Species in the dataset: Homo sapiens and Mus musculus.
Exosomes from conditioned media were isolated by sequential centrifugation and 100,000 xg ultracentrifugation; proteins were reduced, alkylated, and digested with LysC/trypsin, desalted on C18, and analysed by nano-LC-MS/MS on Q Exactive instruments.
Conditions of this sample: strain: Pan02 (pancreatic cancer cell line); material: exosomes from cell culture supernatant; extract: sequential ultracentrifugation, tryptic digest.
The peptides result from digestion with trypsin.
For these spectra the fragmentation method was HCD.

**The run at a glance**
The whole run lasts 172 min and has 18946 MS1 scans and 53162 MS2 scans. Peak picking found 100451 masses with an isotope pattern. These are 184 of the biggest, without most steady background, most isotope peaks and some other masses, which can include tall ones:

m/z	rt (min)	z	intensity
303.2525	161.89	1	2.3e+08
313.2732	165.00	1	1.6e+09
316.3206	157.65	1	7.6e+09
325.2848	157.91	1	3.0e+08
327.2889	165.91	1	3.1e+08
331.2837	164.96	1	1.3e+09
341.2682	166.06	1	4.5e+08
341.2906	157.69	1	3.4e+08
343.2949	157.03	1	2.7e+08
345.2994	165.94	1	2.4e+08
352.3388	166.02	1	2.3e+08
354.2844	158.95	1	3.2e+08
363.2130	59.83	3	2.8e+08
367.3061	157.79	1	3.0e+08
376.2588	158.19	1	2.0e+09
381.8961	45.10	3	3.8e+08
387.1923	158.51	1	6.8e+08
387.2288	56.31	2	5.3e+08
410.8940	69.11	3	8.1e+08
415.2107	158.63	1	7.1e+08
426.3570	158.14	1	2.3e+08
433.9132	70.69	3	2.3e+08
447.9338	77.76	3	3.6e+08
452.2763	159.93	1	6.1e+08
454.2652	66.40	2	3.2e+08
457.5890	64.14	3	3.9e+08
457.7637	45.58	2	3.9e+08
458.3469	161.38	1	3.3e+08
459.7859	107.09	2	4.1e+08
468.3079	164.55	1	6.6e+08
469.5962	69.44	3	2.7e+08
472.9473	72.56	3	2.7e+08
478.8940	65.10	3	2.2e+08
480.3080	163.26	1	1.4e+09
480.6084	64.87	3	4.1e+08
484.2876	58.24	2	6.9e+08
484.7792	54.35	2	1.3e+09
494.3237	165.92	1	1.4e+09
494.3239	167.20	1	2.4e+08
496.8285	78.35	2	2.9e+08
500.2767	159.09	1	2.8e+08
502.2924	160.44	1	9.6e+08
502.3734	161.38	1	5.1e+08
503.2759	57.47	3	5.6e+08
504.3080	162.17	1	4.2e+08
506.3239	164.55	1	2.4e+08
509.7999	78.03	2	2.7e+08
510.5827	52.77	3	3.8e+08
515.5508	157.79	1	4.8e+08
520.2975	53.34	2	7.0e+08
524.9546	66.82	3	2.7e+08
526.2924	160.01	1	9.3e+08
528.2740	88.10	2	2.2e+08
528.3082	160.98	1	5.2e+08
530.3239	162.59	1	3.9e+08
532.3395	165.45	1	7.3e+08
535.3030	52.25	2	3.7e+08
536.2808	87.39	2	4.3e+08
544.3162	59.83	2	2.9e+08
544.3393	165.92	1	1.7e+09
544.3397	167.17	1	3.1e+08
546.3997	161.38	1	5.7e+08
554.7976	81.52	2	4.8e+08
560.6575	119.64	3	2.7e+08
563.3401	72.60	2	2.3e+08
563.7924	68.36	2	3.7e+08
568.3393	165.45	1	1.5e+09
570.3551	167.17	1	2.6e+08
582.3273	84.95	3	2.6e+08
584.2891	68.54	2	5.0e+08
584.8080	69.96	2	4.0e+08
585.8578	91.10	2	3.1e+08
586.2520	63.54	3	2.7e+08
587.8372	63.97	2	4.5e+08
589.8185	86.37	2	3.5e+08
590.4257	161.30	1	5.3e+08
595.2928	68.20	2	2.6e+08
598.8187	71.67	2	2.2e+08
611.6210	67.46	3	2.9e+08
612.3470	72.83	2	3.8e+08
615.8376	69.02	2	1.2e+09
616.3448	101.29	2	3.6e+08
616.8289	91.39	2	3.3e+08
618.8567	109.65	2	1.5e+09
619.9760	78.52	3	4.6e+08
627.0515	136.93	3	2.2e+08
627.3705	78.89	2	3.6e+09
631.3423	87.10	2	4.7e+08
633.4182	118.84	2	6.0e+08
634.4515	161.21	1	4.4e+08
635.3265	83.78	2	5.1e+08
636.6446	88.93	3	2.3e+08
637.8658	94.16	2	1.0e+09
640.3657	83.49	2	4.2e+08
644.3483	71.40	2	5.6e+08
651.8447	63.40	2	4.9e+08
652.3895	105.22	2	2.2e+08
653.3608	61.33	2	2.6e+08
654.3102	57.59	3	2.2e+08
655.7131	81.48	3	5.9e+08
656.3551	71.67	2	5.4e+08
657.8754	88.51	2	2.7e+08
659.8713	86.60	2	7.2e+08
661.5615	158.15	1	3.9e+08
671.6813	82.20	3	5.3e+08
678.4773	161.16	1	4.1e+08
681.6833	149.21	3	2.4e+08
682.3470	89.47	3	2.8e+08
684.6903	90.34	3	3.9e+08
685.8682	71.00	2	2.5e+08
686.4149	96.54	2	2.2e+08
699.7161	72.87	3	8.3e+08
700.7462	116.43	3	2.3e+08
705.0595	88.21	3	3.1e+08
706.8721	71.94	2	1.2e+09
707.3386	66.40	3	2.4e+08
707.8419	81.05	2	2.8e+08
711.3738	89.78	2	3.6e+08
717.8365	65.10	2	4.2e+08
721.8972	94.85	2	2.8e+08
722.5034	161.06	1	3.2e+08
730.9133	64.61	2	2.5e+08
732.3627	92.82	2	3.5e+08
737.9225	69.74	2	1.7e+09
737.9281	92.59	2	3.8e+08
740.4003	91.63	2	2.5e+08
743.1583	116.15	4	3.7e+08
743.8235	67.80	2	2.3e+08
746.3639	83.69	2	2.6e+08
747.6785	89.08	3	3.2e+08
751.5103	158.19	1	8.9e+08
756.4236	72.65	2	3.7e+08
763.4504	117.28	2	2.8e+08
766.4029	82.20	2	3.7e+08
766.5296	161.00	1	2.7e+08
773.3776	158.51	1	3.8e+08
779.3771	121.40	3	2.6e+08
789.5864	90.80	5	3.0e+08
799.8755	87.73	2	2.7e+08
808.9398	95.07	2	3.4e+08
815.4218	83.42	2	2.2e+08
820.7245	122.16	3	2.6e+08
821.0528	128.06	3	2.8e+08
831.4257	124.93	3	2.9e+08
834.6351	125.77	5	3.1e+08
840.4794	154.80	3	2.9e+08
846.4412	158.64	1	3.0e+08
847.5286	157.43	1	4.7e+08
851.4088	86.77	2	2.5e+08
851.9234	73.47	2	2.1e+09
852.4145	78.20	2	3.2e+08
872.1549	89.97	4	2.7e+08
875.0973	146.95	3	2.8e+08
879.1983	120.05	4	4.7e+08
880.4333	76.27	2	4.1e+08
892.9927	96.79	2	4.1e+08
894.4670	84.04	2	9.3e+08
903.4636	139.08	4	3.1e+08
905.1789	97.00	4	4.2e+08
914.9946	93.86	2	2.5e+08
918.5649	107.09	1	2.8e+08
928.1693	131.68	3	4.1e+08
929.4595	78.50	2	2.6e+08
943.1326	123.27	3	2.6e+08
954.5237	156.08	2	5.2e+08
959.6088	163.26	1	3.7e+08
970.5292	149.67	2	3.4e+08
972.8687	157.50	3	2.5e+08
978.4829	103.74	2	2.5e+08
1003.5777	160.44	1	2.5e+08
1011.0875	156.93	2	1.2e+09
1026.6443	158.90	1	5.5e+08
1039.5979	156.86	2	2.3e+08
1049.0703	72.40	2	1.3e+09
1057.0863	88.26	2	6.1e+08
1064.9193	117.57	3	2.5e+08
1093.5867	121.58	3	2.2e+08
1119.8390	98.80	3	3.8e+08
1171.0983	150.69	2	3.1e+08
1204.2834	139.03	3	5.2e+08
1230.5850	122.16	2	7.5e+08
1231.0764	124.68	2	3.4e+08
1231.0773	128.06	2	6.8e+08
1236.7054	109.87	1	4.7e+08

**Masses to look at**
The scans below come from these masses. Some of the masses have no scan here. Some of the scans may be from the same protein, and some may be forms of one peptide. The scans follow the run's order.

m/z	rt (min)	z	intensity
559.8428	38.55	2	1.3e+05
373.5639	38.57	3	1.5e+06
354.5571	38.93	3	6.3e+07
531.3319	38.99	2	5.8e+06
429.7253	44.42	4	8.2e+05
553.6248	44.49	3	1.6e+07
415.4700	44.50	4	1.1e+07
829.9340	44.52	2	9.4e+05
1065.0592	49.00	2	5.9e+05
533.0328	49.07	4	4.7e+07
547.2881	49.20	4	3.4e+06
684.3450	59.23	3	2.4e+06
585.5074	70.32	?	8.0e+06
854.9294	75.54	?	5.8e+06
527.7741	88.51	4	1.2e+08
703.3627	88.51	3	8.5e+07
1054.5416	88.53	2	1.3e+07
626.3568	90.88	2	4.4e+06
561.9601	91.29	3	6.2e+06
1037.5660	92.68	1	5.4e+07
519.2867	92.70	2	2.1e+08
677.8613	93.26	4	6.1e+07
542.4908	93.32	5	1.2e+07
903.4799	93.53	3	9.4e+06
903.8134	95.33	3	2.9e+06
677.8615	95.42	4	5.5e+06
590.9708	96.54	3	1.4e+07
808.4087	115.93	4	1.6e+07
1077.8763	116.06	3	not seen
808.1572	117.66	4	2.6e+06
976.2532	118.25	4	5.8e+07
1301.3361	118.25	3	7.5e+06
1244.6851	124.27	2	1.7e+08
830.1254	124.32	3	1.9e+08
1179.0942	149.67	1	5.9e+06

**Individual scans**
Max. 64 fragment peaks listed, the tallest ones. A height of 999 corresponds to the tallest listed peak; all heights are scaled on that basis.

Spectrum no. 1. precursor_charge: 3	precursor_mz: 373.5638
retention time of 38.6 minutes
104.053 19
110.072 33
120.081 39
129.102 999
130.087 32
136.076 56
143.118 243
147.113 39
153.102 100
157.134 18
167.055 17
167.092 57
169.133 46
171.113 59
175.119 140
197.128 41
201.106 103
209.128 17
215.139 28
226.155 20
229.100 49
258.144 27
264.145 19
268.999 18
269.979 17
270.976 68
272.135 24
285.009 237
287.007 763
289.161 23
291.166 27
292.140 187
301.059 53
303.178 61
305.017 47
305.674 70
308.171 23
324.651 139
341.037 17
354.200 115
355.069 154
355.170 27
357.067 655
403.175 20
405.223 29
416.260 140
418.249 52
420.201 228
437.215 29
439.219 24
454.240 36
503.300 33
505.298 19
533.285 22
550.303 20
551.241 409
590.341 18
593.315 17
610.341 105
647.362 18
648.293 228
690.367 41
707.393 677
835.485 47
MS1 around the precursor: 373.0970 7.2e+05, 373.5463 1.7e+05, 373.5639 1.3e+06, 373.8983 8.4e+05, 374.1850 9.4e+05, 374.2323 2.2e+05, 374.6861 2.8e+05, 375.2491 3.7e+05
Peak labels:
y5: 707.393
a2: 143.118
y1: 175.119
y3: 416.260
y5++: 354.200
y4: 610.341
b2-H2O: 153.102
y4++: 305.674
y2: 303.178
b2: 171.113
y6++: 418.249
y6: 835.485
y5-NH3: 690.367
y8++: 503.300
imm H: 110.072
int PH(cam)I: 405.223
int PH(cam)IQ: 533.285
y4-NH3: 593.315
Hits:
- LGIKPH(cam)IQR	90%

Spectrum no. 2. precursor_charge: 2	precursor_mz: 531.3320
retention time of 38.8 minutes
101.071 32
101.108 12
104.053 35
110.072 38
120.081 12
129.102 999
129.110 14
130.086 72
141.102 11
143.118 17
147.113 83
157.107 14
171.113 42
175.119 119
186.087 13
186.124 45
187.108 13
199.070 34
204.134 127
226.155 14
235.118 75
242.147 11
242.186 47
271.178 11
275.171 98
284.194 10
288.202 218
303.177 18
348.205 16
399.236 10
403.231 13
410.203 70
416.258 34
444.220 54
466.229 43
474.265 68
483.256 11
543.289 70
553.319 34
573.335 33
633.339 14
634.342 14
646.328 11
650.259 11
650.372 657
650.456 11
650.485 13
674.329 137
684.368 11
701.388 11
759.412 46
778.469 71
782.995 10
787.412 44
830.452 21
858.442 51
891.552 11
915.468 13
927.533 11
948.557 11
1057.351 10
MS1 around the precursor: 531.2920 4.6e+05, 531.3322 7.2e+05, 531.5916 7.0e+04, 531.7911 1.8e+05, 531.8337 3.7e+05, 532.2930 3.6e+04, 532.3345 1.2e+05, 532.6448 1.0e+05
Compared with scan 1, the neutral mass is about 57.02 Da lighter. Recurring here: that scan's b2, y1, y2 and y3. Moved by the same mass: that scan's y4 to 553.319, y5 to 650.372, y6 to 778.469.
Peak labels:
y5: 650.372
y1: 175.119
y6: 778.469
b2: 171.113
imm H: 110.072
y4: 553.319
y3: 416.258
imm Q: 101.071
y2: 303.177
a2: 143.118
int PHI: 348.205
y1-H2O: 157.107
y5-NH3: 633.339
imm K: 101.108
y7: 891.552
b3: 284.194
y3-NH3: 399.236
Hits:
- LGIKPHIQR	99%

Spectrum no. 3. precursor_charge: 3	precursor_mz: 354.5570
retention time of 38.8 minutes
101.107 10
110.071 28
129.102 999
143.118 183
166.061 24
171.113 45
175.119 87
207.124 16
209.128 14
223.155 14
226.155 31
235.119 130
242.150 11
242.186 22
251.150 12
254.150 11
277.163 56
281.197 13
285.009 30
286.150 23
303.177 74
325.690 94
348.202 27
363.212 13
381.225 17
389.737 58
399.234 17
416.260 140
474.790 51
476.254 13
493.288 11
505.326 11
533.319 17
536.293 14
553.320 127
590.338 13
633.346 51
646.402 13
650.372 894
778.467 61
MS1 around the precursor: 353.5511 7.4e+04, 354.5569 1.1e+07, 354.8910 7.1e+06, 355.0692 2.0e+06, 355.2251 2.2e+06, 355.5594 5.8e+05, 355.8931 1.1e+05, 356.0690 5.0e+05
Same neutral mass as scan 2, in a different charge state and at about the same time. Recurring here: that scan's b2, y1, y2, y3, y4, y5 and y6.
Peak labels:
y5: 650.372
a2: 143.118
y3: 416.260
int PH: 235.119
y4: 553.320
y5++: 325.690
y1: 175.119
y2: 303.177
y6: 778.467
y6++: 389.737
y4++: 277.163
y5-NH3: 633.346
y8++: 474.790
b2: 171.113
int KP: 226.155
imm H: 110.071
int PHI: 348.202
y2-NH3: 286.150
int IK: 242.186
y3-NH3: 399.234
y6-NH3++: 381.225
int PH-CO: 207.124
y4-NH3: 536.293
int HI-CO: 223.155
b6: 646.402
int KPH: 363.212
int HI: 251.150
int IQ: 242.150
imm K: 101.107
Hits:
- LGIKPHIQR	99%

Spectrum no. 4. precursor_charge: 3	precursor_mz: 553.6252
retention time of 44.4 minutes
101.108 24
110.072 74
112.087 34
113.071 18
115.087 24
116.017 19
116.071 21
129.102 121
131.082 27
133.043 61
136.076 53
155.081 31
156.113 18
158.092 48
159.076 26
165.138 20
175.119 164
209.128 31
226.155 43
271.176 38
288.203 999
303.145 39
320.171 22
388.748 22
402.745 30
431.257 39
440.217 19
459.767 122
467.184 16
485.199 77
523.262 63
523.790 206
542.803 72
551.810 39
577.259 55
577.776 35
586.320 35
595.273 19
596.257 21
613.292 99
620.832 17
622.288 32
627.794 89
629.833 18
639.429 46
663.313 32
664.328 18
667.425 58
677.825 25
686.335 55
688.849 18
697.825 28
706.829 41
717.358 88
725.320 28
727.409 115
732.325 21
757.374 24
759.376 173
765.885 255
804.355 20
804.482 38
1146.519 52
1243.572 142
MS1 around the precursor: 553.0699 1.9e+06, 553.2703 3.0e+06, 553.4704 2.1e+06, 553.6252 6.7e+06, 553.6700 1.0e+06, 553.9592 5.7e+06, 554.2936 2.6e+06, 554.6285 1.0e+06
Peak labels:
y2: 288.203
y13++: 765.885
y8++: 523.790
y1: 175.119
y6: 727.409
b6: 613.292
y12++: 717.358
int PGTND: 485.199
b12++: 686.335
imm Y: 136.076
y1-NH3: 158.092
b2: 226.155
y2-NH3: 271.176
imm R-NH3: 112.087
int PG: 155.081
b2-NH3: 209.128
int GT-CO: 131.082
int GT: 159.076
b12-NH3++: 677.825
y13-NH3++: 757.374
a1: 101.108
int YR: 320.171
y11++: 688.849
Hits:
- KPGTNDYRPVQDLR	99%

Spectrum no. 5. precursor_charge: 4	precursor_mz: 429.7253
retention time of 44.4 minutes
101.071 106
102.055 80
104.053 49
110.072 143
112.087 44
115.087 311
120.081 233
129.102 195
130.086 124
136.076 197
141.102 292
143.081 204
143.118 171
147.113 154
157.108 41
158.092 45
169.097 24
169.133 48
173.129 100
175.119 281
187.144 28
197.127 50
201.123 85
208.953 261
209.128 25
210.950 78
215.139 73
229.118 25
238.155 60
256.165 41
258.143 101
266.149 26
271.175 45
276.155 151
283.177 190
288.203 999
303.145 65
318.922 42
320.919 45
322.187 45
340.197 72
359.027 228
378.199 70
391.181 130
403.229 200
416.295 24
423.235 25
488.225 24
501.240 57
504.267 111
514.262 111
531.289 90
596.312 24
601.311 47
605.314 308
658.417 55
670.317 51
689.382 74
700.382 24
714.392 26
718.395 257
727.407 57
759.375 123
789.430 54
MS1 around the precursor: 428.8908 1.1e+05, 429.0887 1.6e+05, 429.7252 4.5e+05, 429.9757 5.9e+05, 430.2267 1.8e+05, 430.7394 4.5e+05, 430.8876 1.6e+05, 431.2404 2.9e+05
Compared with scan 4, the neutral mass is about 57.02 Da heavier. The peaks in common include scan 4's y1, y2 and y6. Shifted by that mass: scan 4's b2 to 283.177, b6 to 670.317.
Peak labels:
y2: 288.203
y1: 175.119
y3: 403.229
imm Y: 136.076
b2: 283.177
y4-NH3: 514.262
imm Q: 101.071
y4: 531.289
b3: 340.197
y6: 727.407
b6: 670.317
y2-NH3: 271.175
y1-NH3: 158.092
b3-H2O: 322.187
imm R-NH3: 112.087
y1-H2O: 157.108
y4++: 266.149
b4-H2O: 423.235
Hits:
- (cam)-KPGTNDYRPVQDLR	60%
- K(cam)PGTNDYRPVQDLR	10%
The fragments leave the site open.

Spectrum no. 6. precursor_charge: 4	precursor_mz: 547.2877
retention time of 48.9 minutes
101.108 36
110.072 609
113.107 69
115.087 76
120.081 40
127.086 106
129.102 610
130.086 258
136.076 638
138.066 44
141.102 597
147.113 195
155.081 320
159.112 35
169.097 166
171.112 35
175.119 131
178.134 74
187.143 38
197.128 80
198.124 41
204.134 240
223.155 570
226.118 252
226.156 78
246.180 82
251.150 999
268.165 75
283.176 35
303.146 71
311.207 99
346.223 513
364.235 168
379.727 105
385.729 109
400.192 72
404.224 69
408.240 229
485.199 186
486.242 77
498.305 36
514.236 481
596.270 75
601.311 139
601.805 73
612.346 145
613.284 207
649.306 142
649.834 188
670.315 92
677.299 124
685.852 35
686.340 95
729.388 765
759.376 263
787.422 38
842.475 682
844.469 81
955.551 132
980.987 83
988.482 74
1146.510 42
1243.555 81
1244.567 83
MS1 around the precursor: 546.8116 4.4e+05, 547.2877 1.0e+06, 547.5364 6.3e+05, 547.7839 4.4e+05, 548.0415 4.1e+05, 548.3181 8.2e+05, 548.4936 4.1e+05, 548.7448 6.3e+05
Peak labels:
imm Y: 136.076
y1-H2O: 129.102
y1-NH3: 130.086
y6++: 408.240
b6: 613.284
y1: 147.113
b12++: 686.340
y16++: 980.987
b2: 226.156
b6-NH3: 596.270
y12++: 787.422
a1: 101.108
b3: 283.176
Hits:
- KPGTNDYRPVQDLRE(cam)VNK	35%

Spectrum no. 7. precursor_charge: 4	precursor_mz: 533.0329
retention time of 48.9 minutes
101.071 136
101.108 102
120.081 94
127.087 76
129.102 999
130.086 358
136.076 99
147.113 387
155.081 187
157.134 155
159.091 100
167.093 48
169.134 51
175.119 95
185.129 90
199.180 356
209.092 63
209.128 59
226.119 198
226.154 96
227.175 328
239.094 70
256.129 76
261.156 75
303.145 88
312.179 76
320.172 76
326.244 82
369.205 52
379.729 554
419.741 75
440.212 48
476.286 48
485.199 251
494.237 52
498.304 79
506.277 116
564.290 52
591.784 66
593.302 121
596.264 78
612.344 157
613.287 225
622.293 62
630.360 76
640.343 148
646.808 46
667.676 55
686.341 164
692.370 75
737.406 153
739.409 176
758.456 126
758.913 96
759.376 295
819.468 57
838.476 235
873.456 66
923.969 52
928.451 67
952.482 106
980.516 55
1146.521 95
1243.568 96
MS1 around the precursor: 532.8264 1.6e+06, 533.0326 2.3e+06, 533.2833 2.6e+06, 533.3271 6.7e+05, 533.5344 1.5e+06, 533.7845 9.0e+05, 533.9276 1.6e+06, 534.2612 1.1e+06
Compared with scan 4, this peptide measures about 470.25 Da heavier. Shared peaks include that scan's b2, b6 and b12++. Shifted by that mass, divided by the ion's charge: that scan's y2 to 758.456 (y6 here), y8++ to 758.913 (y12++ here), y11++ to 923.969 (y15++ here), y12++ to 952.482 (y16++ here).
Peak labels:
y1-H2O: 129.102
y6++: 379.729
y1: 147.113
y1-NH3: 130.086
int PGTND: 485.199
b6: 613.287
b12++: 686.341
imm Q: 101.071
y6: 758.456
y12+++: 506.277
y16++: 952.482
a1: 101.108
imm Y: 136.076
y12++: 758.913
b2: 226.154
int LREV: 498.304
b6-NH3: 596.264
int PGT: 256.129
y2: 261.156
y14++: 873.456
b2-NH3: 209.128
y17+++: 667.676
y15++: 923.969
int PVQD: 440.212
Hits:
- KPGTNDYRPVQDLREVNK	90%

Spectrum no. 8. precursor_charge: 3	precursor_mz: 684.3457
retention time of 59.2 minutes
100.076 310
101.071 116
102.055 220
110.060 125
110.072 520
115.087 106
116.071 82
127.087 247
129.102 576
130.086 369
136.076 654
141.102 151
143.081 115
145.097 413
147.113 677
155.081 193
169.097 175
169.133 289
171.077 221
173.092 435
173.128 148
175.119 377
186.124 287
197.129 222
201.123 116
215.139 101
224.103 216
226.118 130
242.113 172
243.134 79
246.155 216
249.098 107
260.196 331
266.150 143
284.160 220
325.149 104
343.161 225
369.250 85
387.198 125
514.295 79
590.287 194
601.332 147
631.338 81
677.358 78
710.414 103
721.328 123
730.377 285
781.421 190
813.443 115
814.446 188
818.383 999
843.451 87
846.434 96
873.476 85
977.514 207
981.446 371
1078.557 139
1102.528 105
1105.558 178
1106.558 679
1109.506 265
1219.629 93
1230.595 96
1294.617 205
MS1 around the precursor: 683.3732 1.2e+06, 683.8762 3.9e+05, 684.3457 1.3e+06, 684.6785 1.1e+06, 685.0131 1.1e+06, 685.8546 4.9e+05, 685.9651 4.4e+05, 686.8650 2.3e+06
Peak labels:
y7: 818.383
imm Y: 136.076
b2: 173.092
a2: 145.097
y1: 175.119
y8: 981.446
y9: 1109.506
b4-H2O: 343.161
imm E: 102.055
int PVS: 284.160
y2: 246.155
y10: 1294.617
y5: 590.287
b2-H2O: 155.081
b3-H2O: 242.113
int PVS-H2O: 266.150
y6: 721.328
imm Q: 101.071
int PVSIK(cam)Q: 710.414
int SIK(cam)Q: 514.295
Hits:
- ATSTPVSIK(cam)QYPMSQEAR	75%

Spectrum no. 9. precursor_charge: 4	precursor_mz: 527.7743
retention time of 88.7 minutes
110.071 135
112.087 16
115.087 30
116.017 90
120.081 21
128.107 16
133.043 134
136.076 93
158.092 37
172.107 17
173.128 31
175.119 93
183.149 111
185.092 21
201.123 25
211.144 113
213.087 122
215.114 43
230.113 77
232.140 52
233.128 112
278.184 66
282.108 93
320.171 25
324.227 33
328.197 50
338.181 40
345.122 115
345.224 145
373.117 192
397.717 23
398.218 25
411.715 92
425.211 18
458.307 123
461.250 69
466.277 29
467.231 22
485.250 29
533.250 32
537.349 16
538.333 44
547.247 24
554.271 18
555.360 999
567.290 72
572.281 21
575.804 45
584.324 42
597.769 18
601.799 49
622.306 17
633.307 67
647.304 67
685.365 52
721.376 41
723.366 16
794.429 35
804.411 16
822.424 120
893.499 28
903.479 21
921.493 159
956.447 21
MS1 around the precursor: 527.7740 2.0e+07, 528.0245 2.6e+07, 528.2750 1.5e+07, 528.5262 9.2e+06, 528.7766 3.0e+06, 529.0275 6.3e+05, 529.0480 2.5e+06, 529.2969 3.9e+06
Peak labels:
y5: 555.360
int PDC(cam): 373.117
b8: 921.493
y3: 345.224
imm H: 110.071
imm C(cam): 133.043
y4: 458.307
int PD: 213.087
b7: 822.424
int PL: 211.144
int PL-CO: 183.149
y1: 175.119
imm Y: 136.076
b7++: 411.715
b10++: 567.290
b8++: 461.250
b11++: 647.304
y5++: 278.184
y2: 232.140
b6: 685.365
y3-NH3: 328.197
y5-NH3: 538.333
y2-NH3: 215.114
b3: 338.181
y1-NH3: 158.092
a7: 794.429
int PLL: 324.227
a2: 173.128
int HSFL: 485.250
a8: 893.499
b2: 201.123
b3-H2O: 320.171
int FLH: 398.218
int PD-CO: 185.092
b5: 572.281
b8-H2O: 903.479
imm F: 120.081
b4: 425.211
b5-H2O: 554.271
imm R-NH3: 112.087
b7-H2O: 804.411
Hits:
- VTHSFLHVPDC(cam)PYPLLGR	99%

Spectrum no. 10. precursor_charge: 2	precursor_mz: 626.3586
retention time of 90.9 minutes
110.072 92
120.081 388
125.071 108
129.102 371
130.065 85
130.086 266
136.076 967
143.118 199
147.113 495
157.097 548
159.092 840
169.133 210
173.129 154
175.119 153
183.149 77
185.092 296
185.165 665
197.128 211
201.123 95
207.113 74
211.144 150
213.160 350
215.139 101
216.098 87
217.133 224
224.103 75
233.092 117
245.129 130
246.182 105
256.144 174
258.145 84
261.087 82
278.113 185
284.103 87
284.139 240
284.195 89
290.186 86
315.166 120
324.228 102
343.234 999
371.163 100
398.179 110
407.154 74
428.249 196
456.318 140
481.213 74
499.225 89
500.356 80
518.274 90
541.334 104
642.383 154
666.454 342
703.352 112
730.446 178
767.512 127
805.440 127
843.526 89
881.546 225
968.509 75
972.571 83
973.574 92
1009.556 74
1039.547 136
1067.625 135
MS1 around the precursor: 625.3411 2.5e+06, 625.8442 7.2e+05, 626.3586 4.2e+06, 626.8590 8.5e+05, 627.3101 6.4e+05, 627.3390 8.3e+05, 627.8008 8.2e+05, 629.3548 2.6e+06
Peak labels:
y3: 343.234
imm W: 159.092
a2: 157.097
y1: 147.113
y1-H2O: 129.102
y6: 666.454
b2: 185.092
y1-NH3: 130.086
y8: 881.546
y4: 456.318
y9: 1067.625
int PWN: 398.179
y2: 246.182
int PLL: 324.228
Hits:
- SPWNTPLLPVK	99%

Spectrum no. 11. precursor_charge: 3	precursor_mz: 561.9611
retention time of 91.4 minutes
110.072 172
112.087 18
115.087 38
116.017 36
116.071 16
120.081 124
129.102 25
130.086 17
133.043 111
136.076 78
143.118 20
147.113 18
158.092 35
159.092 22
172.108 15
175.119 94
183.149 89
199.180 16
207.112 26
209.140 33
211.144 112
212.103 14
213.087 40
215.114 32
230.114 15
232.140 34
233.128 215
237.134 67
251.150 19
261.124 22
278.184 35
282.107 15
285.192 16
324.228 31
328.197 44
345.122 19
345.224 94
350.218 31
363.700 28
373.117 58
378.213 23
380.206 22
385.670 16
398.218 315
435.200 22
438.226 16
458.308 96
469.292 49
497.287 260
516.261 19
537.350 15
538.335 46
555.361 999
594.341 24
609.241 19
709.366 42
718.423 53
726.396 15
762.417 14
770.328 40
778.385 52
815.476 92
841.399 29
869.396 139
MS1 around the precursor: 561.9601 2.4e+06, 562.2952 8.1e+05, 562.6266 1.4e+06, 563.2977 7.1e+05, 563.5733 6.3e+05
Relative to scan 9, the neutral mass is about 424.21 Da lighter. Shared peaks include that scan's y1, y2, y3, y4, y5 and y5++. Shifted by that mass, divided by the ion's charge: scan 9's b7 to 398.218 (b3 here), b8 to 497.287 (b4 here), b11++ to 435.200 (b7++ here).
Peak labels:
y5: 555.361
b3: 398.218
b4: 497.287
int PY-CO: 233.128
imm H: 110.072
b7: 869.396
imm F: 120.081
int PL: 211.144
imm C(cam): 133.043
y4: 458.308
y3: 345.224
y1: 175.119
y7: 815.476
int PL-CO: 183.149
imm Y: 136.076
int HV: 237.134
int PDC(cam): 373.117
y6: 718.423
a4: 469.292
y5-NH3: 538.335
y3-NH3: 328.197
b6: 709.366
int PD: 213.087
y5++: 278.184
y1-NH3: 158.092
y2: 232.140
int HV-CO: 209.140
y2-NH3: 215.114
int PLL: 324.228
int LHV: 350.218
a7: 841.399
b5: 594.341
b3-H2O: 380.206
int PY: 261.124
b7++: 435.200
int LH: 251.150
imm R-NH3: 112.087
Hits:
- FLHVPDC(cam)PYPLLGR	99%

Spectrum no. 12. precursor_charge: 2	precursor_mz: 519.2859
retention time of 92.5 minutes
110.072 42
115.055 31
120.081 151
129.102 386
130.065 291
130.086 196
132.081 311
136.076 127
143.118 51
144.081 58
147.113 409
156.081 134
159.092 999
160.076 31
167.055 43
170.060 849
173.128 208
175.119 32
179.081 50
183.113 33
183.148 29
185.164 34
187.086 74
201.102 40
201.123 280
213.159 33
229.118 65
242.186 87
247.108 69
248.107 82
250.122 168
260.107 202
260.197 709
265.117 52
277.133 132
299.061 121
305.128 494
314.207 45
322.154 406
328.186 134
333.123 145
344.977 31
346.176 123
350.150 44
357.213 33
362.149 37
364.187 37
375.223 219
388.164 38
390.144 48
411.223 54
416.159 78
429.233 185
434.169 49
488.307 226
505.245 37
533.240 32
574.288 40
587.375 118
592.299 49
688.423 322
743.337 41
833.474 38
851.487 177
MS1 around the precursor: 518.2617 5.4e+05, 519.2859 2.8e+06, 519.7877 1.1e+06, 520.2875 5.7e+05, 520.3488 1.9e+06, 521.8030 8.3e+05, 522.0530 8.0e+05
Peak labels:
imm W: 159.092
y2: 260.197
y1: 147.113
a2: 322.154
y1-H2O: 129.102
y6: 688.423
int TV: 201.123
y4: 488.307
y3: 375.223
int TV-CO: 173.128
y1-NH3: 130.086
int TVLD: 429.233
y7: 851.487
int VLD: 328.186
imm Y: 136.076
int YTV-H2O: 346.176
y5: 587.375
y2-H2O: 242.186
int YT-H2O: 247.108
int LD: 229.118
int YT: 265.117
int TVL: 314.207
b2: 350.150
y7-H2O: 833.474
int YTV: 364.187
int VL-CO: 185.164
y3-H2O: 357.213
int TV-H2O: 183.113
int VL: 213.159
Hits:
- WYTVLDLK	99%

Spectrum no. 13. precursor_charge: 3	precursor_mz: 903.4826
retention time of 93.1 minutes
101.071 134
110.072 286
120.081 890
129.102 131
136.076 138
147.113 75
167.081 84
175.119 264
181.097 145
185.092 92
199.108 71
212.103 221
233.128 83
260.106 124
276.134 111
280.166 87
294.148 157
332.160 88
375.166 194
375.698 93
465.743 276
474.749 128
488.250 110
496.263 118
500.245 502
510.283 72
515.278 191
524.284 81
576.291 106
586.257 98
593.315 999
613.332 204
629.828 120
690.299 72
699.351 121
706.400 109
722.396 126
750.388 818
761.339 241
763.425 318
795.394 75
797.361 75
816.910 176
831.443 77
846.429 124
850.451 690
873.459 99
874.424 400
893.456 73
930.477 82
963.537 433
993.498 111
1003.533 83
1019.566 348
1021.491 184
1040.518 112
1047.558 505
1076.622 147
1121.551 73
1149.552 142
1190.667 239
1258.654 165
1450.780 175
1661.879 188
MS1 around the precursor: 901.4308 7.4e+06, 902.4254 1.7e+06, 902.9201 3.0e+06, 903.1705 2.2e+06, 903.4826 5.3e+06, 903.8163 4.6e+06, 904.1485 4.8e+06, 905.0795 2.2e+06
Peak labels:
y5: 593.315
b2-NH3++: 120.081
b6: 750.388
y8: 850.451
b9: 1047.558
b4: 500.245
y9: 963.537
a9: 1019.566
y7: 763.425
imm H: 110.072
b8-H2O++: 465.743
y1: 175.119
y11: 1190.667
int PN: 212.103
b5: 613.332
int NPY: 375.166
b9-H2O++: 515.278
y15: 1661.879
b14++: 816.910
y13: 1450.780
b11: 1258.654
y10: 1076.622
int PT-H2O: 181.097
imm Y: 136.076
b8++: 474.749
a6: 722.396
int PNPYNL: 699.351
b11++: 629.828
y4: 496.263
int PYNL: 488.250
y6: 706.400
y5-NH3: 576.291
b15++: 873.459
b6++: 375.698
int PS: 185.092
int PS-H2O: 167.081
b8-H2O: 930.477
b9++: 524.284
y15++: 831.443
int PT: 199.108
Hits:
- RVEDIHPTVPNPYNLLSGLPPSHR	99%

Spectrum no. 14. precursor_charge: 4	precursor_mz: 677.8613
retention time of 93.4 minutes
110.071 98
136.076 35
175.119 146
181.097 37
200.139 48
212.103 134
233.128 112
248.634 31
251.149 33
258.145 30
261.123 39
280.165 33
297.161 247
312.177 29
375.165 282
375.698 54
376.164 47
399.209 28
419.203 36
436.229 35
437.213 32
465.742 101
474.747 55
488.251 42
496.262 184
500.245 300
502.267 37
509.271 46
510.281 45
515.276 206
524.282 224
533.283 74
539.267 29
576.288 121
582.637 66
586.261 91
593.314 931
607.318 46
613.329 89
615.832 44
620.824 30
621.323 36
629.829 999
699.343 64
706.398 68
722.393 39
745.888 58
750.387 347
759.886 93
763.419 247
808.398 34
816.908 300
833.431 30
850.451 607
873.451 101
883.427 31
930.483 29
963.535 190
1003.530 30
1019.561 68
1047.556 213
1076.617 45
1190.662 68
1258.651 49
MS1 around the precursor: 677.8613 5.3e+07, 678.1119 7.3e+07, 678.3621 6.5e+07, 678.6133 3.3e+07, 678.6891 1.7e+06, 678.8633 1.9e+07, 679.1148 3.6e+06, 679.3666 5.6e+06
Same neutral mass as scan 13, at another charge and at about the same time. Recurring here: scan 13's y4, y5, y6, y7, y8, y9, y10 and y11.
Peak labels:
b11++: 629.829
y5: 593.314
y8: 850.451
b6: 750.387
b4: 500.245
b14++: 816.908
int NPY: 375.165
y5++: 297.161
y7: 763.419
b9++: 524.282
b9: 1047.556
b9-H2O++: 515.276
y9: 963.535
y4: 496.262
y1: 175.119
int PN: 212.103
y5-NH3: 576.288
int PY-CO: 233.128
b8-H2O++: 465.742
b15++: 873.451
imm H: 110.071
b13++: 759.886
int PNPYN: 586.261
b5: 613.329
y11: 1190.662
a9: 1019.561
y6: 706.398
b15+++: 582.637
int PNPYNL: 699.343
b8++: 474.747
b6++: 375.698
b11: 1258.651
int PTVPN: 509.271
y10: 1076.617
int PYNL: 488.251
int PY: 261.123
a6: 722.393
int PPSH: 419.203
b11-H2O++ iso1: 621.323
imm Y: 136.076
b14-NH3++: 808.398
int IH: 251.149
y4++: 248.634
b11-H2O++: 620.824
y8-NH3: 833.431
int LSG: 258.145
b8-H2O: 930.483
y2: 312.177
y3: 399.209
Hits:
- RVEDIHPTVPNPYNLLSGLPPSHR	99%

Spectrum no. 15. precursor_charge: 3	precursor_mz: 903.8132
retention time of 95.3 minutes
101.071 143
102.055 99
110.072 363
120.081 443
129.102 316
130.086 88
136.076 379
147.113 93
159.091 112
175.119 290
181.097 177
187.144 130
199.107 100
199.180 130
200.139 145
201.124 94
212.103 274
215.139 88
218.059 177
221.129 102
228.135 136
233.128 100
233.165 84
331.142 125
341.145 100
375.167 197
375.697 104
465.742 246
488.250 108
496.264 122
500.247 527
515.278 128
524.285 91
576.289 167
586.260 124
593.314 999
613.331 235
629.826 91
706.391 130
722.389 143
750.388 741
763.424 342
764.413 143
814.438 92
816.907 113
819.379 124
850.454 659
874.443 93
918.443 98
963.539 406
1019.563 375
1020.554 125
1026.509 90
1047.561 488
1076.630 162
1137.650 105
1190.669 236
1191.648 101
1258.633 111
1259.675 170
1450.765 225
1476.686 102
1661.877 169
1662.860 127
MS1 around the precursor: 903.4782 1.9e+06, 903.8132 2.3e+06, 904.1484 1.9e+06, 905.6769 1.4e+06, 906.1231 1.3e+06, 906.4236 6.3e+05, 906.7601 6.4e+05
Peak labels:
y5: 593.314
b6: 750.388
y8: 850.454
b4: 500.247
b9: 1047.561
b2-NH3++: 120.081
y9: 963.539
imm Y: 136.076
a9: 1019.563
imm H: 110.072
y7: 763.424
y1: 175.119
int PN: 212.103
b8-H2O++: 465.742
y11: 1190.669
b5: 613.331
y13: 1450.765
int NPY: 375.167
int PT-H2O: 181.097
y15: 1661.877
y5-NH3: 576.289
y10: 1076.630
int NL-CO: 200.139
int NL: 228.135
y6: 706.391
b9-H2O++: 515.278
int PNPYN: 586.260
y4: 496.264
b14++: 816.907
int PYNL: 488.250
b6++: 375.697
int PT: 199.107
imm E: 102.055
int TV: 201.124
b11++: 629.826
b9++: 524.285
Hits:
- RVEDIHPTVPNPYNLLSGLPPSHR via the M+1 peak	99%

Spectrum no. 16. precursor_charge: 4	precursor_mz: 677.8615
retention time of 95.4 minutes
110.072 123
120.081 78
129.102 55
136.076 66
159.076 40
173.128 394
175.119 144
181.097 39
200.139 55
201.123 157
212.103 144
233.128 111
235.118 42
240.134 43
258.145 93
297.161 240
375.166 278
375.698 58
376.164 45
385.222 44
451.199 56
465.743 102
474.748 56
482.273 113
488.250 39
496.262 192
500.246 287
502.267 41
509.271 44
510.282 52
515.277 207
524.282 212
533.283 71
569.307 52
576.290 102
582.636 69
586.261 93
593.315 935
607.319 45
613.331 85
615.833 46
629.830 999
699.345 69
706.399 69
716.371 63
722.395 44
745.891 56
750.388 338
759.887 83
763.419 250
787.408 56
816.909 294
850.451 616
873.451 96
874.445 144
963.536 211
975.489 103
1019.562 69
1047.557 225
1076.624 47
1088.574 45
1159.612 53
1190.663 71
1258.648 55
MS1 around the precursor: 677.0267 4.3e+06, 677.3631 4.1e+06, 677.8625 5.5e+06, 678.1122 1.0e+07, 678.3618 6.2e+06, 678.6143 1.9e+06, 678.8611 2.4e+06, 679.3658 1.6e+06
Same precursor as scan 14, but 2 min later. Shared peaks include that scan's y5, y5++, y6, y7, y8, y9, y10 and y11.
Peak labels:
b11++: 629.830
y5: 593.315
y8: 850.451
int TV-CO: 173.128
b6: 750.388
b14++: 816.909
b4: 500.246
int NPY: 375.166
y7: 763.419
y5++: 297.161
b9: 1047.557
b9++: 524.282
y9: 963.536
b9-H2O++: 515.277
y4: 496.262
int TV: 201.123
y1: 175.119
int PN: 212.103
imm H: 110.072
y9++: 482.273
y5-NH3: 576.290
b8-H2O++: 465.743
b15++: 873.451
int PNPYN: 586.261
int LSG: 258.145
b5: 613.331
b13++: 759.887
b2-NH3++: 120.081
y11: 1190.663
a9: 1019.562
b15+++: 582.636
y6: 706.399
int PNPYNL: 699.345
imm Y: 136.076
b6++: 375.698
b8++: 474.748
b11: 1258.648
y10: 1076.624
int PTVPN: 509.271
b3: 385.222
a6: 722.395
int LSG-H2O: 240.134
int HP: 235.118
int PYNL: 488.250
Hits:
- RVEDIHPTVPNPYNLLSGLPPSHR	99%

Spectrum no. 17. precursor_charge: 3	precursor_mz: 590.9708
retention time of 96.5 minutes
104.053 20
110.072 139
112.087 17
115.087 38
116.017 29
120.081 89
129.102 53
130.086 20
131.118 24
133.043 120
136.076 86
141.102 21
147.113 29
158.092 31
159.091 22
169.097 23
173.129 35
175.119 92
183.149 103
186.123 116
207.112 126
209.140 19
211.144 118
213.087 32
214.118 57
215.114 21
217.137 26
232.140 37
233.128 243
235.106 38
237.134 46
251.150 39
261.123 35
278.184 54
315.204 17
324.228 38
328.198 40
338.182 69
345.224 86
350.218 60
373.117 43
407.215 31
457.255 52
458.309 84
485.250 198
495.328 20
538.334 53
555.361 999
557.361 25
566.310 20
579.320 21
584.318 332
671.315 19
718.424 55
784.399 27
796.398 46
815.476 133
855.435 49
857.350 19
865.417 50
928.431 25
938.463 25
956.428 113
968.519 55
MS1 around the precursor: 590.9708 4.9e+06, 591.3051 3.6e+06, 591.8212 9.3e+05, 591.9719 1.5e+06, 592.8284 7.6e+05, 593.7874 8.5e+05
Relative to scan 11, this peptide measures about 87.03 Da heavier. The peaks in common include scan 11's y1, y2, y3, y4, y5, y5++, y6 and y7. Shifted by that mass: that scan's b3 to 485.250 (b4 here), b4 to 584.318 (b5 here), b6 to 796.398 (b7 here), b7 to 956.428 (b8 here).
Peak labels:
y5: 555.361
b5: 584.318
int PY-CO: 233.128
b4: 485.250
imm H: 110.072
y7: 815.476
a2: 207.112
imm C(cam): 133.043
int PL: 211.144
b8: 956.428
int PL-CO: 183.149
y1: 175.119
imm F: 120.081
y3: 345.224
imm Y: 136.076
y4: 458.309
int LHV: 350.218
y6: 718.424
y5++: 278.184
y5-NH3: 538.334
a4: 457.255
b7: 796.398
int HV: 237.134
int PDC(cam): 373.117
y3-NH3: 328.198
int LH: 251.150
int PLL: 324.228
b2: 235.106
y2: 232.140
int PY: 261.123
int PD: 213.087
y1-NH3: 158.092
a8: 928.431
y2-NH3: 215.114
b5-H2O: 566.310
int HV-CO: 209.140
imm R-NH3: 112.087
Hits:
- SFLHVPDC(cam)PYPLLGR	99%

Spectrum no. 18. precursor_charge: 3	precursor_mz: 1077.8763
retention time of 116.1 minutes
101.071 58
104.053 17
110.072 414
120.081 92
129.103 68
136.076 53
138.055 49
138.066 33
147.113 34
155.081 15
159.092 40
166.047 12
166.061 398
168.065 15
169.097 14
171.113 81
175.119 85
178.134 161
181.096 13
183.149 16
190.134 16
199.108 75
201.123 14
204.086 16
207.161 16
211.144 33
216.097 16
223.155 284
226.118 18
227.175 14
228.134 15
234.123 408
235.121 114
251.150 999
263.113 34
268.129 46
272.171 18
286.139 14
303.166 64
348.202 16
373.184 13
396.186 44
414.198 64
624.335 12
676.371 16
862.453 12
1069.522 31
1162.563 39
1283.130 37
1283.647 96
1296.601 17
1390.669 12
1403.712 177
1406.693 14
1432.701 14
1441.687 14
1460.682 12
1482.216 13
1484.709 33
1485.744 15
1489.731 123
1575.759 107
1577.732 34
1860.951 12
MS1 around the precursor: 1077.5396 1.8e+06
Peak labels:
b2: 251.150
imm H: 110.072
a2: 223.155
y13: 1403.712
y26++: 1489.731
int HP: 235.121
imm F: 120.081
y1: 175.119
int GI: 171.113
int PT: 199.108
int PTSQ: 414.198
imm Q: 101.071
int PTS-H2O: 268.129
imm W: 159.092
y22++: 1283.130
int PL: 211.144
int QP: 226.118
imm M: 104.053
b3: 348.202
int PL-CO: 183.149
int SQ: 216.097
y5: 676.371
int PG: 155.081
y25-NH3++: 1432.701
int PTS: 286.139
int IS: 201.123
int PT-H2O: 181.096
y24++: 1390.669
y16: 1860.951
int PTSQPL: 624.335
Hits:
- LHPTSQPLFAFEWRDPGMGISGQLTWTR via the M+3 peak	80%

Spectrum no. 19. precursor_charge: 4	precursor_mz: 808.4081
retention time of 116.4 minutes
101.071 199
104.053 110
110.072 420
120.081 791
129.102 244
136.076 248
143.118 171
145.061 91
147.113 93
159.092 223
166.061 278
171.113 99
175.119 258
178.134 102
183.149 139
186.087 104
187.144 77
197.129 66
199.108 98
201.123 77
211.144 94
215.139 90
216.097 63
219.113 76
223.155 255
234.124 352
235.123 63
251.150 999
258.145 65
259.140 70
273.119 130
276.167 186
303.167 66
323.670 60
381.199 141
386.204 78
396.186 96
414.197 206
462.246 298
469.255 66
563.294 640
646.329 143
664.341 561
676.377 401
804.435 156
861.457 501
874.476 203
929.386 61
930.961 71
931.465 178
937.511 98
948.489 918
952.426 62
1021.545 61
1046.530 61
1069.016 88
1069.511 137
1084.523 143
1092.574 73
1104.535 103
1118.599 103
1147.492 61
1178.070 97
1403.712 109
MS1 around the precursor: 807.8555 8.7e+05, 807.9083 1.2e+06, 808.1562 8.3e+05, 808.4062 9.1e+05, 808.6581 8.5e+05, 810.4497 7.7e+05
Peak labels:
b2: 251.150
y8: 948.489
imm F: 120.081
y4: 563.294
b6: 664.341
y7: 861.457
imm H: 110.072
y5: 676.377
y3: 462.246
y1: 175.119
a2: 223.155
imm W: 159.092
int PTSQ: 414.197
b8: 874.476
imm Q: 101.071
y2: 276.167
y8-NH3: 931.465
int GI-CO: 143.118
y6: 804.435
b19++: 1084.523
b6-H2O: 646.329
b7++: 381.199
int PL-CO: 183.149
y18++ iso1: 1069.511
int SGQ: 273.119
imm M: 104.053
y13: 1403.712
int GQ: 186.087
y19++: 1104.535
y10: 1118.599
int GI: 171.113
int PT: 199.108
y20++: 1178.070
int PL: 211.144
int SG: 145.061
int LT: 215.139
y18++: 1069.016
int ISGQ: 386.204
int LT-CO: 187.144
int IS: 201.123
int FA: 219.113
b10: 1092.574
y16++: 930.961
y2-NH3: 259.140
int LT-H2O: 197.129
int GIS: 258.145
int SQ: 216.097
b9: 1021.545
b6-H2O++: 323.670
Hits:
- LHPTSQPLFAFEWRDPGMGISGQLTWTR via the M+2 peak	99%

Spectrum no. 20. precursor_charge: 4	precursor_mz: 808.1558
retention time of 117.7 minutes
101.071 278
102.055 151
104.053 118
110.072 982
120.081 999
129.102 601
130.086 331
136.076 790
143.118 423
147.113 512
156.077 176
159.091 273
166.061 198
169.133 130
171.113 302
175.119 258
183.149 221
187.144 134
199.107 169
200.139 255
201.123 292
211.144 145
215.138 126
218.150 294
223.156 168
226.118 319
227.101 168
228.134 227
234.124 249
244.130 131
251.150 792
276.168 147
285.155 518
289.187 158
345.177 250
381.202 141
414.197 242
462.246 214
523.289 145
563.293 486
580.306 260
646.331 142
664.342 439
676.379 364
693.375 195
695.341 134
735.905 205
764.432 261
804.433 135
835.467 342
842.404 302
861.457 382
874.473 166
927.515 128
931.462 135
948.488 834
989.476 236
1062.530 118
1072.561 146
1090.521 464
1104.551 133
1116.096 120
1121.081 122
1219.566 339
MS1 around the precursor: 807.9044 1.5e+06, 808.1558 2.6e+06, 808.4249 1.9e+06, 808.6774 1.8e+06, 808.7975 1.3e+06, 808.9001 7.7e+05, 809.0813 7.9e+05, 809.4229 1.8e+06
Peak labels:
imm F: 120.081
imm H: 110.072
y8: 948.488
b2: 251.150
y4: 563.293
b6: 664.342
y7: 861.457
y5: 676.379
imm Q: 101.071
imm W: 159.091
y1: 175.119
int PTSQ: 414.197
y3: 462.246
a2: 223.156
b8: 874.473
imm E: 102.055
y2: 276.168
b6-H2O: 646.331
b7++: 381.202
y6: 804.433
y8-NH3: 931.462
imm M: 104.053
Hits:
- LHPTSQPLFAFEWRDPGMGISGQLTWTR via the M+1 peak	90%

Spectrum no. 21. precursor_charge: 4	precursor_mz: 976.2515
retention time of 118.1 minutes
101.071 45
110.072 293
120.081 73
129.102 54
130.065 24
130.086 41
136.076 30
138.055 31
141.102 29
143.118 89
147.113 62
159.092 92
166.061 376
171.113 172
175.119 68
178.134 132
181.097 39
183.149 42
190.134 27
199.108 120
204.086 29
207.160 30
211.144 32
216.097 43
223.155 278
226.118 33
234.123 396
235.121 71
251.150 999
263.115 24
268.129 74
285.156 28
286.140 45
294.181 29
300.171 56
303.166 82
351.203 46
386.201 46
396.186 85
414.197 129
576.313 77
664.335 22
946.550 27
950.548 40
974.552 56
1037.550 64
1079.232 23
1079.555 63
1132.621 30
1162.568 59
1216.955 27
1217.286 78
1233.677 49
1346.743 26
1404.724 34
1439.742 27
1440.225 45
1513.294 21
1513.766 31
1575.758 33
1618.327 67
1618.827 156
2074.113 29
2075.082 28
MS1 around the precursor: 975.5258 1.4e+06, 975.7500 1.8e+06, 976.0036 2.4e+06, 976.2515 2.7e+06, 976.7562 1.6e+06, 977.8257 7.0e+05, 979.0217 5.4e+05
Peak labels:
b2: 251.150
imm H: 110.072
a2: 223.155
int GI: 171.113
y28++ iso1: 1618.827
int PTSQ: 414.197
int PT: 199.108
imm W: 159.092
int GI-CO: 143.118
y32+++ iso1: 1217.286
y5: 576.313
int PTS-H2O: 268.129
imm F: 120.081
int HP: 235.121
y28++: 1618.327
y19++: 1037.550
y1: 147.113
y1-H2O: 129.102
y10: 1233.677
y3: 351.203
int ISGQ: 386.201
imm Q: 101.071
int PTS: 286.140
int SQ: 216.097
int PL-CO: 183.149
y1-NH3: 130.086
int PT-H2O: 181.097
int QP: 226.118
int PL: 211.144
y9: 1132.621
y2: 294.181
y19: 2074.113
y32+++: 1216.955
y8: 946.550
y25++: 1439.742
y11: 1346.743
y28+++: 1079.232
b6: 664.335
Hits:
- LHPTSQPLFAFEWRDPGMGISGQLTWTRLPQGFK via the M+3 peak	85%

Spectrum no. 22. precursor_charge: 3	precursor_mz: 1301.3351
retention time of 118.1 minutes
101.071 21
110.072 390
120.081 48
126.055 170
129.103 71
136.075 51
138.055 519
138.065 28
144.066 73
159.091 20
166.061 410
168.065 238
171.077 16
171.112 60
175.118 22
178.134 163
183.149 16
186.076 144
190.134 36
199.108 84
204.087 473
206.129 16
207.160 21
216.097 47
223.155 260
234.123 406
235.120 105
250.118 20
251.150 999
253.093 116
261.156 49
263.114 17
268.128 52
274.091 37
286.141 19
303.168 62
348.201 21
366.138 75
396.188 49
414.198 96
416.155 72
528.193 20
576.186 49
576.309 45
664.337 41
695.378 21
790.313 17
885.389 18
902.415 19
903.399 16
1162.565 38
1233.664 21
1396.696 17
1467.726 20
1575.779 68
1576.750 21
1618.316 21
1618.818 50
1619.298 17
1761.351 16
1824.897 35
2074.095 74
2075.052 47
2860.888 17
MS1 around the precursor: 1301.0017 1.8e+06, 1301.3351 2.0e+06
Peak labels:
b2: 251.150
imm H: 110.072
a2: 223.155
int PTSQ: 414.198
y1-H2O: 129.103
y28++ iso1: 1618.818
imm F: 120.081
y5: 576.309
b6: 664.337
y32++: 1824.897
y28++: 1618.316
y10: 1233.664
imm Q: 101.071
b3: 348.201
imm W: 159.091
Hits:
- LHPTSQPLFAFEWRDPGMGISGQLTWTRLPQGFK via the M+3 peak	60%

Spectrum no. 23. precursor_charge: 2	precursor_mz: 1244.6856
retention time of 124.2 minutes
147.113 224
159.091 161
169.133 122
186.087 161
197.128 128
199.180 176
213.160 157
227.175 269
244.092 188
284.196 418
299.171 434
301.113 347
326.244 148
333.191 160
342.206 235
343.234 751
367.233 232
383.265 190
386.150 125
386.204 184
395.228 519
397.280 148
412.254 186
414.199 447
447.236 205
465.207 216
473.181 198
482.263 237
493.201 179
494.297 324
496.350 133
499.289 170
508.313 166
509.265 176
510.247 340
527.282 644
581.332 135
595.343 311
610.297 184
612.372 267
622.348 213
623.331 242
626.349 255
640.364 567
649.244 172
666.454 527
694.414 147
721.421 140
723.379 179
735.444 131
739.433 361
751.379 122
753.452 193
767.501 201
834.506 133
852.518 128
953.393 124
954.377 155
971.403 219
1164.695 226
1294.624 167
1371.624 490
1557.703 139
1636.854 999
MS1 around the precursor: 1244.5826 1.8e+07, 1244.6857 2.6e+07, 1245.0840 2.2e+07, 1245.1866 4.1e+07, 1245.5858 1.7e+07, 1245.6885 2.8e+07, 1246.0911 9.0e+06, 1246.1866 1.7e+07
Against scan 10, the neutral mass is about 1236.65 Da heavier. Shared peaks include scan 10's y1, y3 and y6.
Peak labels:
y14: 1636.854
y3: 343.234
b5: 527.282
b6: 640.364
y6: 666.454
int LDQG: 414.199
int QGI: 299.171
int GIL: 284.196
int DQG: 301.113
b2: 227.175
a6: 612.372
b3: 342.206
y1: 147.113
y7: 767.501
int PC(cam)QS: 473.181
b7: 753.452
int GILV: 383.265
int DQ: 244.092
int QGIL: 412.254
a2: 199.180
a5: 499.289
int QG: 186.087
imm W: 159.091
int LV: 213.160
int ILV: 326.244
b8-H2O: 834.506
b7-H2O: 735.444
int VP: 197.128
b8: 852.518
int PC(cam)Q: 386.150
int VP-CO: 169.133
Hits:
- LLDQGILVPC(cam)QSPWNTPLLPVK	99%

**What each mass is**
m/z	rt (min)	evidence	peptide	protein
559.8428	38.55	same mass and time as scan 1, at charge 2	LGIKPH(cam)IQR	Gag-Pol polyprotein (A0A240FAT1)
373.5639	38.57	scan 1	LGIKPH(cam)IQR	Gag-Pol polyprotein (A0A240FAT1)
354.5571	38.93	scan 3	LGIKPHIQR	Gag-Pol polyprotein (A0A240FAT1)
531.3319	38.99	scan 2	LGIKPHIQR	Gag-Pol polyprotein (A0A240FAT1)
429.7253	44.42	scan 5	(cam)-KPGTNDYRPVQDLR (uncertain)	Gag-Pol polyprotein (A0A240FAT1), if the peptide is right
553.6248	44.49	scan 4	KPGTNDYRPVQDLR	Gag-Pol polyprotein (A0A240FAT1)
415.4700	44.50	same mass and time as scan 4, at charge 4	KPGTNDYRPVQDLR	Gag-Pol polyprotein (A0A240FAT1)
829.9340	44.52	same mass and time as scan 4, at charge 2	KPGTNDYRPVQDLR	Gag-Pol polyprotein (A0A240FAT1)
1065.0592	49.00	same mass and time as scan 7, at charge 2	KPGTNDYRPVQDLREVNK	Gag-Pol polyprotein (A0A240FAT1)
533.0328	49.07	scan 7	KPGTNDYRPVQDLREVNK	Gag-Pol polyprotein (A0A240FAT1)
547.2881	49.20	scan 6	KPGTNDYRPVQDLRE(cam)VNK (only a guess)	Gag-Pol polyprotein (A0A240FAT1), if the peptide is right
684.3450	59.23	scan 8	ATSTPVSIK(cam)QYPMSQEAR (uncertain)	Gag-Pol polyprotein (A0A240FAT1), if the peptide is right
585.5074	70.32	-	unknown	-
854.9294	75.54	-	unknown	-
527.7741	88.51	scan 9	VTHSFLHVPDC(cam)PYPLLGR	Gag-Pol polyprotein (A0A240FAT1)
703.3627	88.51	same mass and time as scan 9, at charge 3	VTHSFLHVPDC(cam)PYPLLGR	Gag-Pol polyprotein (A0A240FAT1)
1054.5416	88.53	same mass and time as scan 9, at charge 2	VTHSFLHVPDC(cam)PYPLLGR	Gag-Pol polyprotein (A0A240FAT1)
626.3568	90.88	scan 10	SPWNTPLLPVK	Gag-Pol polyprotein (A0A240FAT1)
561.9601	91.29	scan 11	FLHVPDC(cam)PYPLLGR	Gag-Pol polyprotein (A0A240FAT1)
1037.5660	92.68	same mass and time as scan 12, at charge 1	WYTVLDLK	Gag-Pol polyprotein (A0A240FAT1)
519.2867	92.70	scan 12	WYTVLDLK	Gag-Pol polyprotein (A0A240FAT1)
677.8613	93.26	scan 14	RVEDIHPTVPNPYNLLSGLPPSHR	Gag-Pol polyprotein (A0A240FAT1)
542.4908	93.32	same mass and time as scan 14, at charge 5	RVEDIHPTVPNPYNLLSGLPPSHR	Gag-Pol polyprotein (A0A240FAT1)
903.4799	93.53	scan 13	RVEDIHPTVPNPYNLLSGLPPSHR	Gag-Pol polyprotein (A0A240FAT1)
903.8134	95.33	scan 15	RVEDIHPTVPNPYNLLSGLPPSHR via the M+1 peak	Gag-Pol polyprotein (A0A240FAT1)
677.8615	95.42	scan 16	RVEDIHPTVPNPYNLLSGLPPSHR	Gag-Pol polyprotein (A0A240FAT1)
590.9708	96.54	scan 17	SFLHVPDC(cam)PYPLLGR	Gag-Pol polyprotein (A0A240FAT1)
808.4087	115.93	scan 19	LHPTSQPLFAFEWRDPGMGISGQLTWTR via the M+2 peak	Gag-Pol polyprotein (A0A240FAT1)
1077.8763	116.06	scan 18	LHPTSQPLFAFEWRDPGMGISGQLTWTR via the M+3 peak (uncertain)	Gag-Pol polyprotein (A0A240FAT1), if the peptide is right
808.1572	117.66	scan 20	LHPTSQPLFAFEWRDPGMGISGQLTWTR via the M+1 peak	Gag-Pol polyprotein (A0A240FAT1)
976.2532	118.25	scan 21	LHPTSQPLFAFEWRDPGMGISGQLTWTRLPQGFK via the M+3 peak	Gag-Pol polyprotein (A0A240FAT1)
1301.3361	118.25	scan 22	LHPTSQPLFAFEWRDPGMGISGQLTWTRLPQGFK via the M+3 peak (uncertain)	Gag-Pol polyprotein (A0A240FAT1), if the peptide is right
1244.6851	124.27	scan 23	LLDQGILVPC(cam)QSPWNTPLLPVK	Gag-Pol polyprotein (A0A240FAT1)
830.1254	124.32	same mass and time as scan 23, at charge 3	LLDQGILVPC(cam)QSPWNTPLLPVK	Gag-Pol polyprotein (A0A240FAT1)
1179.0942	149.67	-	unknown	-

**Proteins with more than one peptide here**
- Scans 1, 2, 3, 4, 7, 9, 10, 11, 12, 13, 14, 15, 16, 17, 19, 20, 21 and 23: 12 peptides of Gag-Pol polyprotein (A0A240FAT1). These scans cover residues 611-628, 730-810 and 818-851 of its 1734 residues. Scans 5, 6, 8, 18 and 22 may belong here too.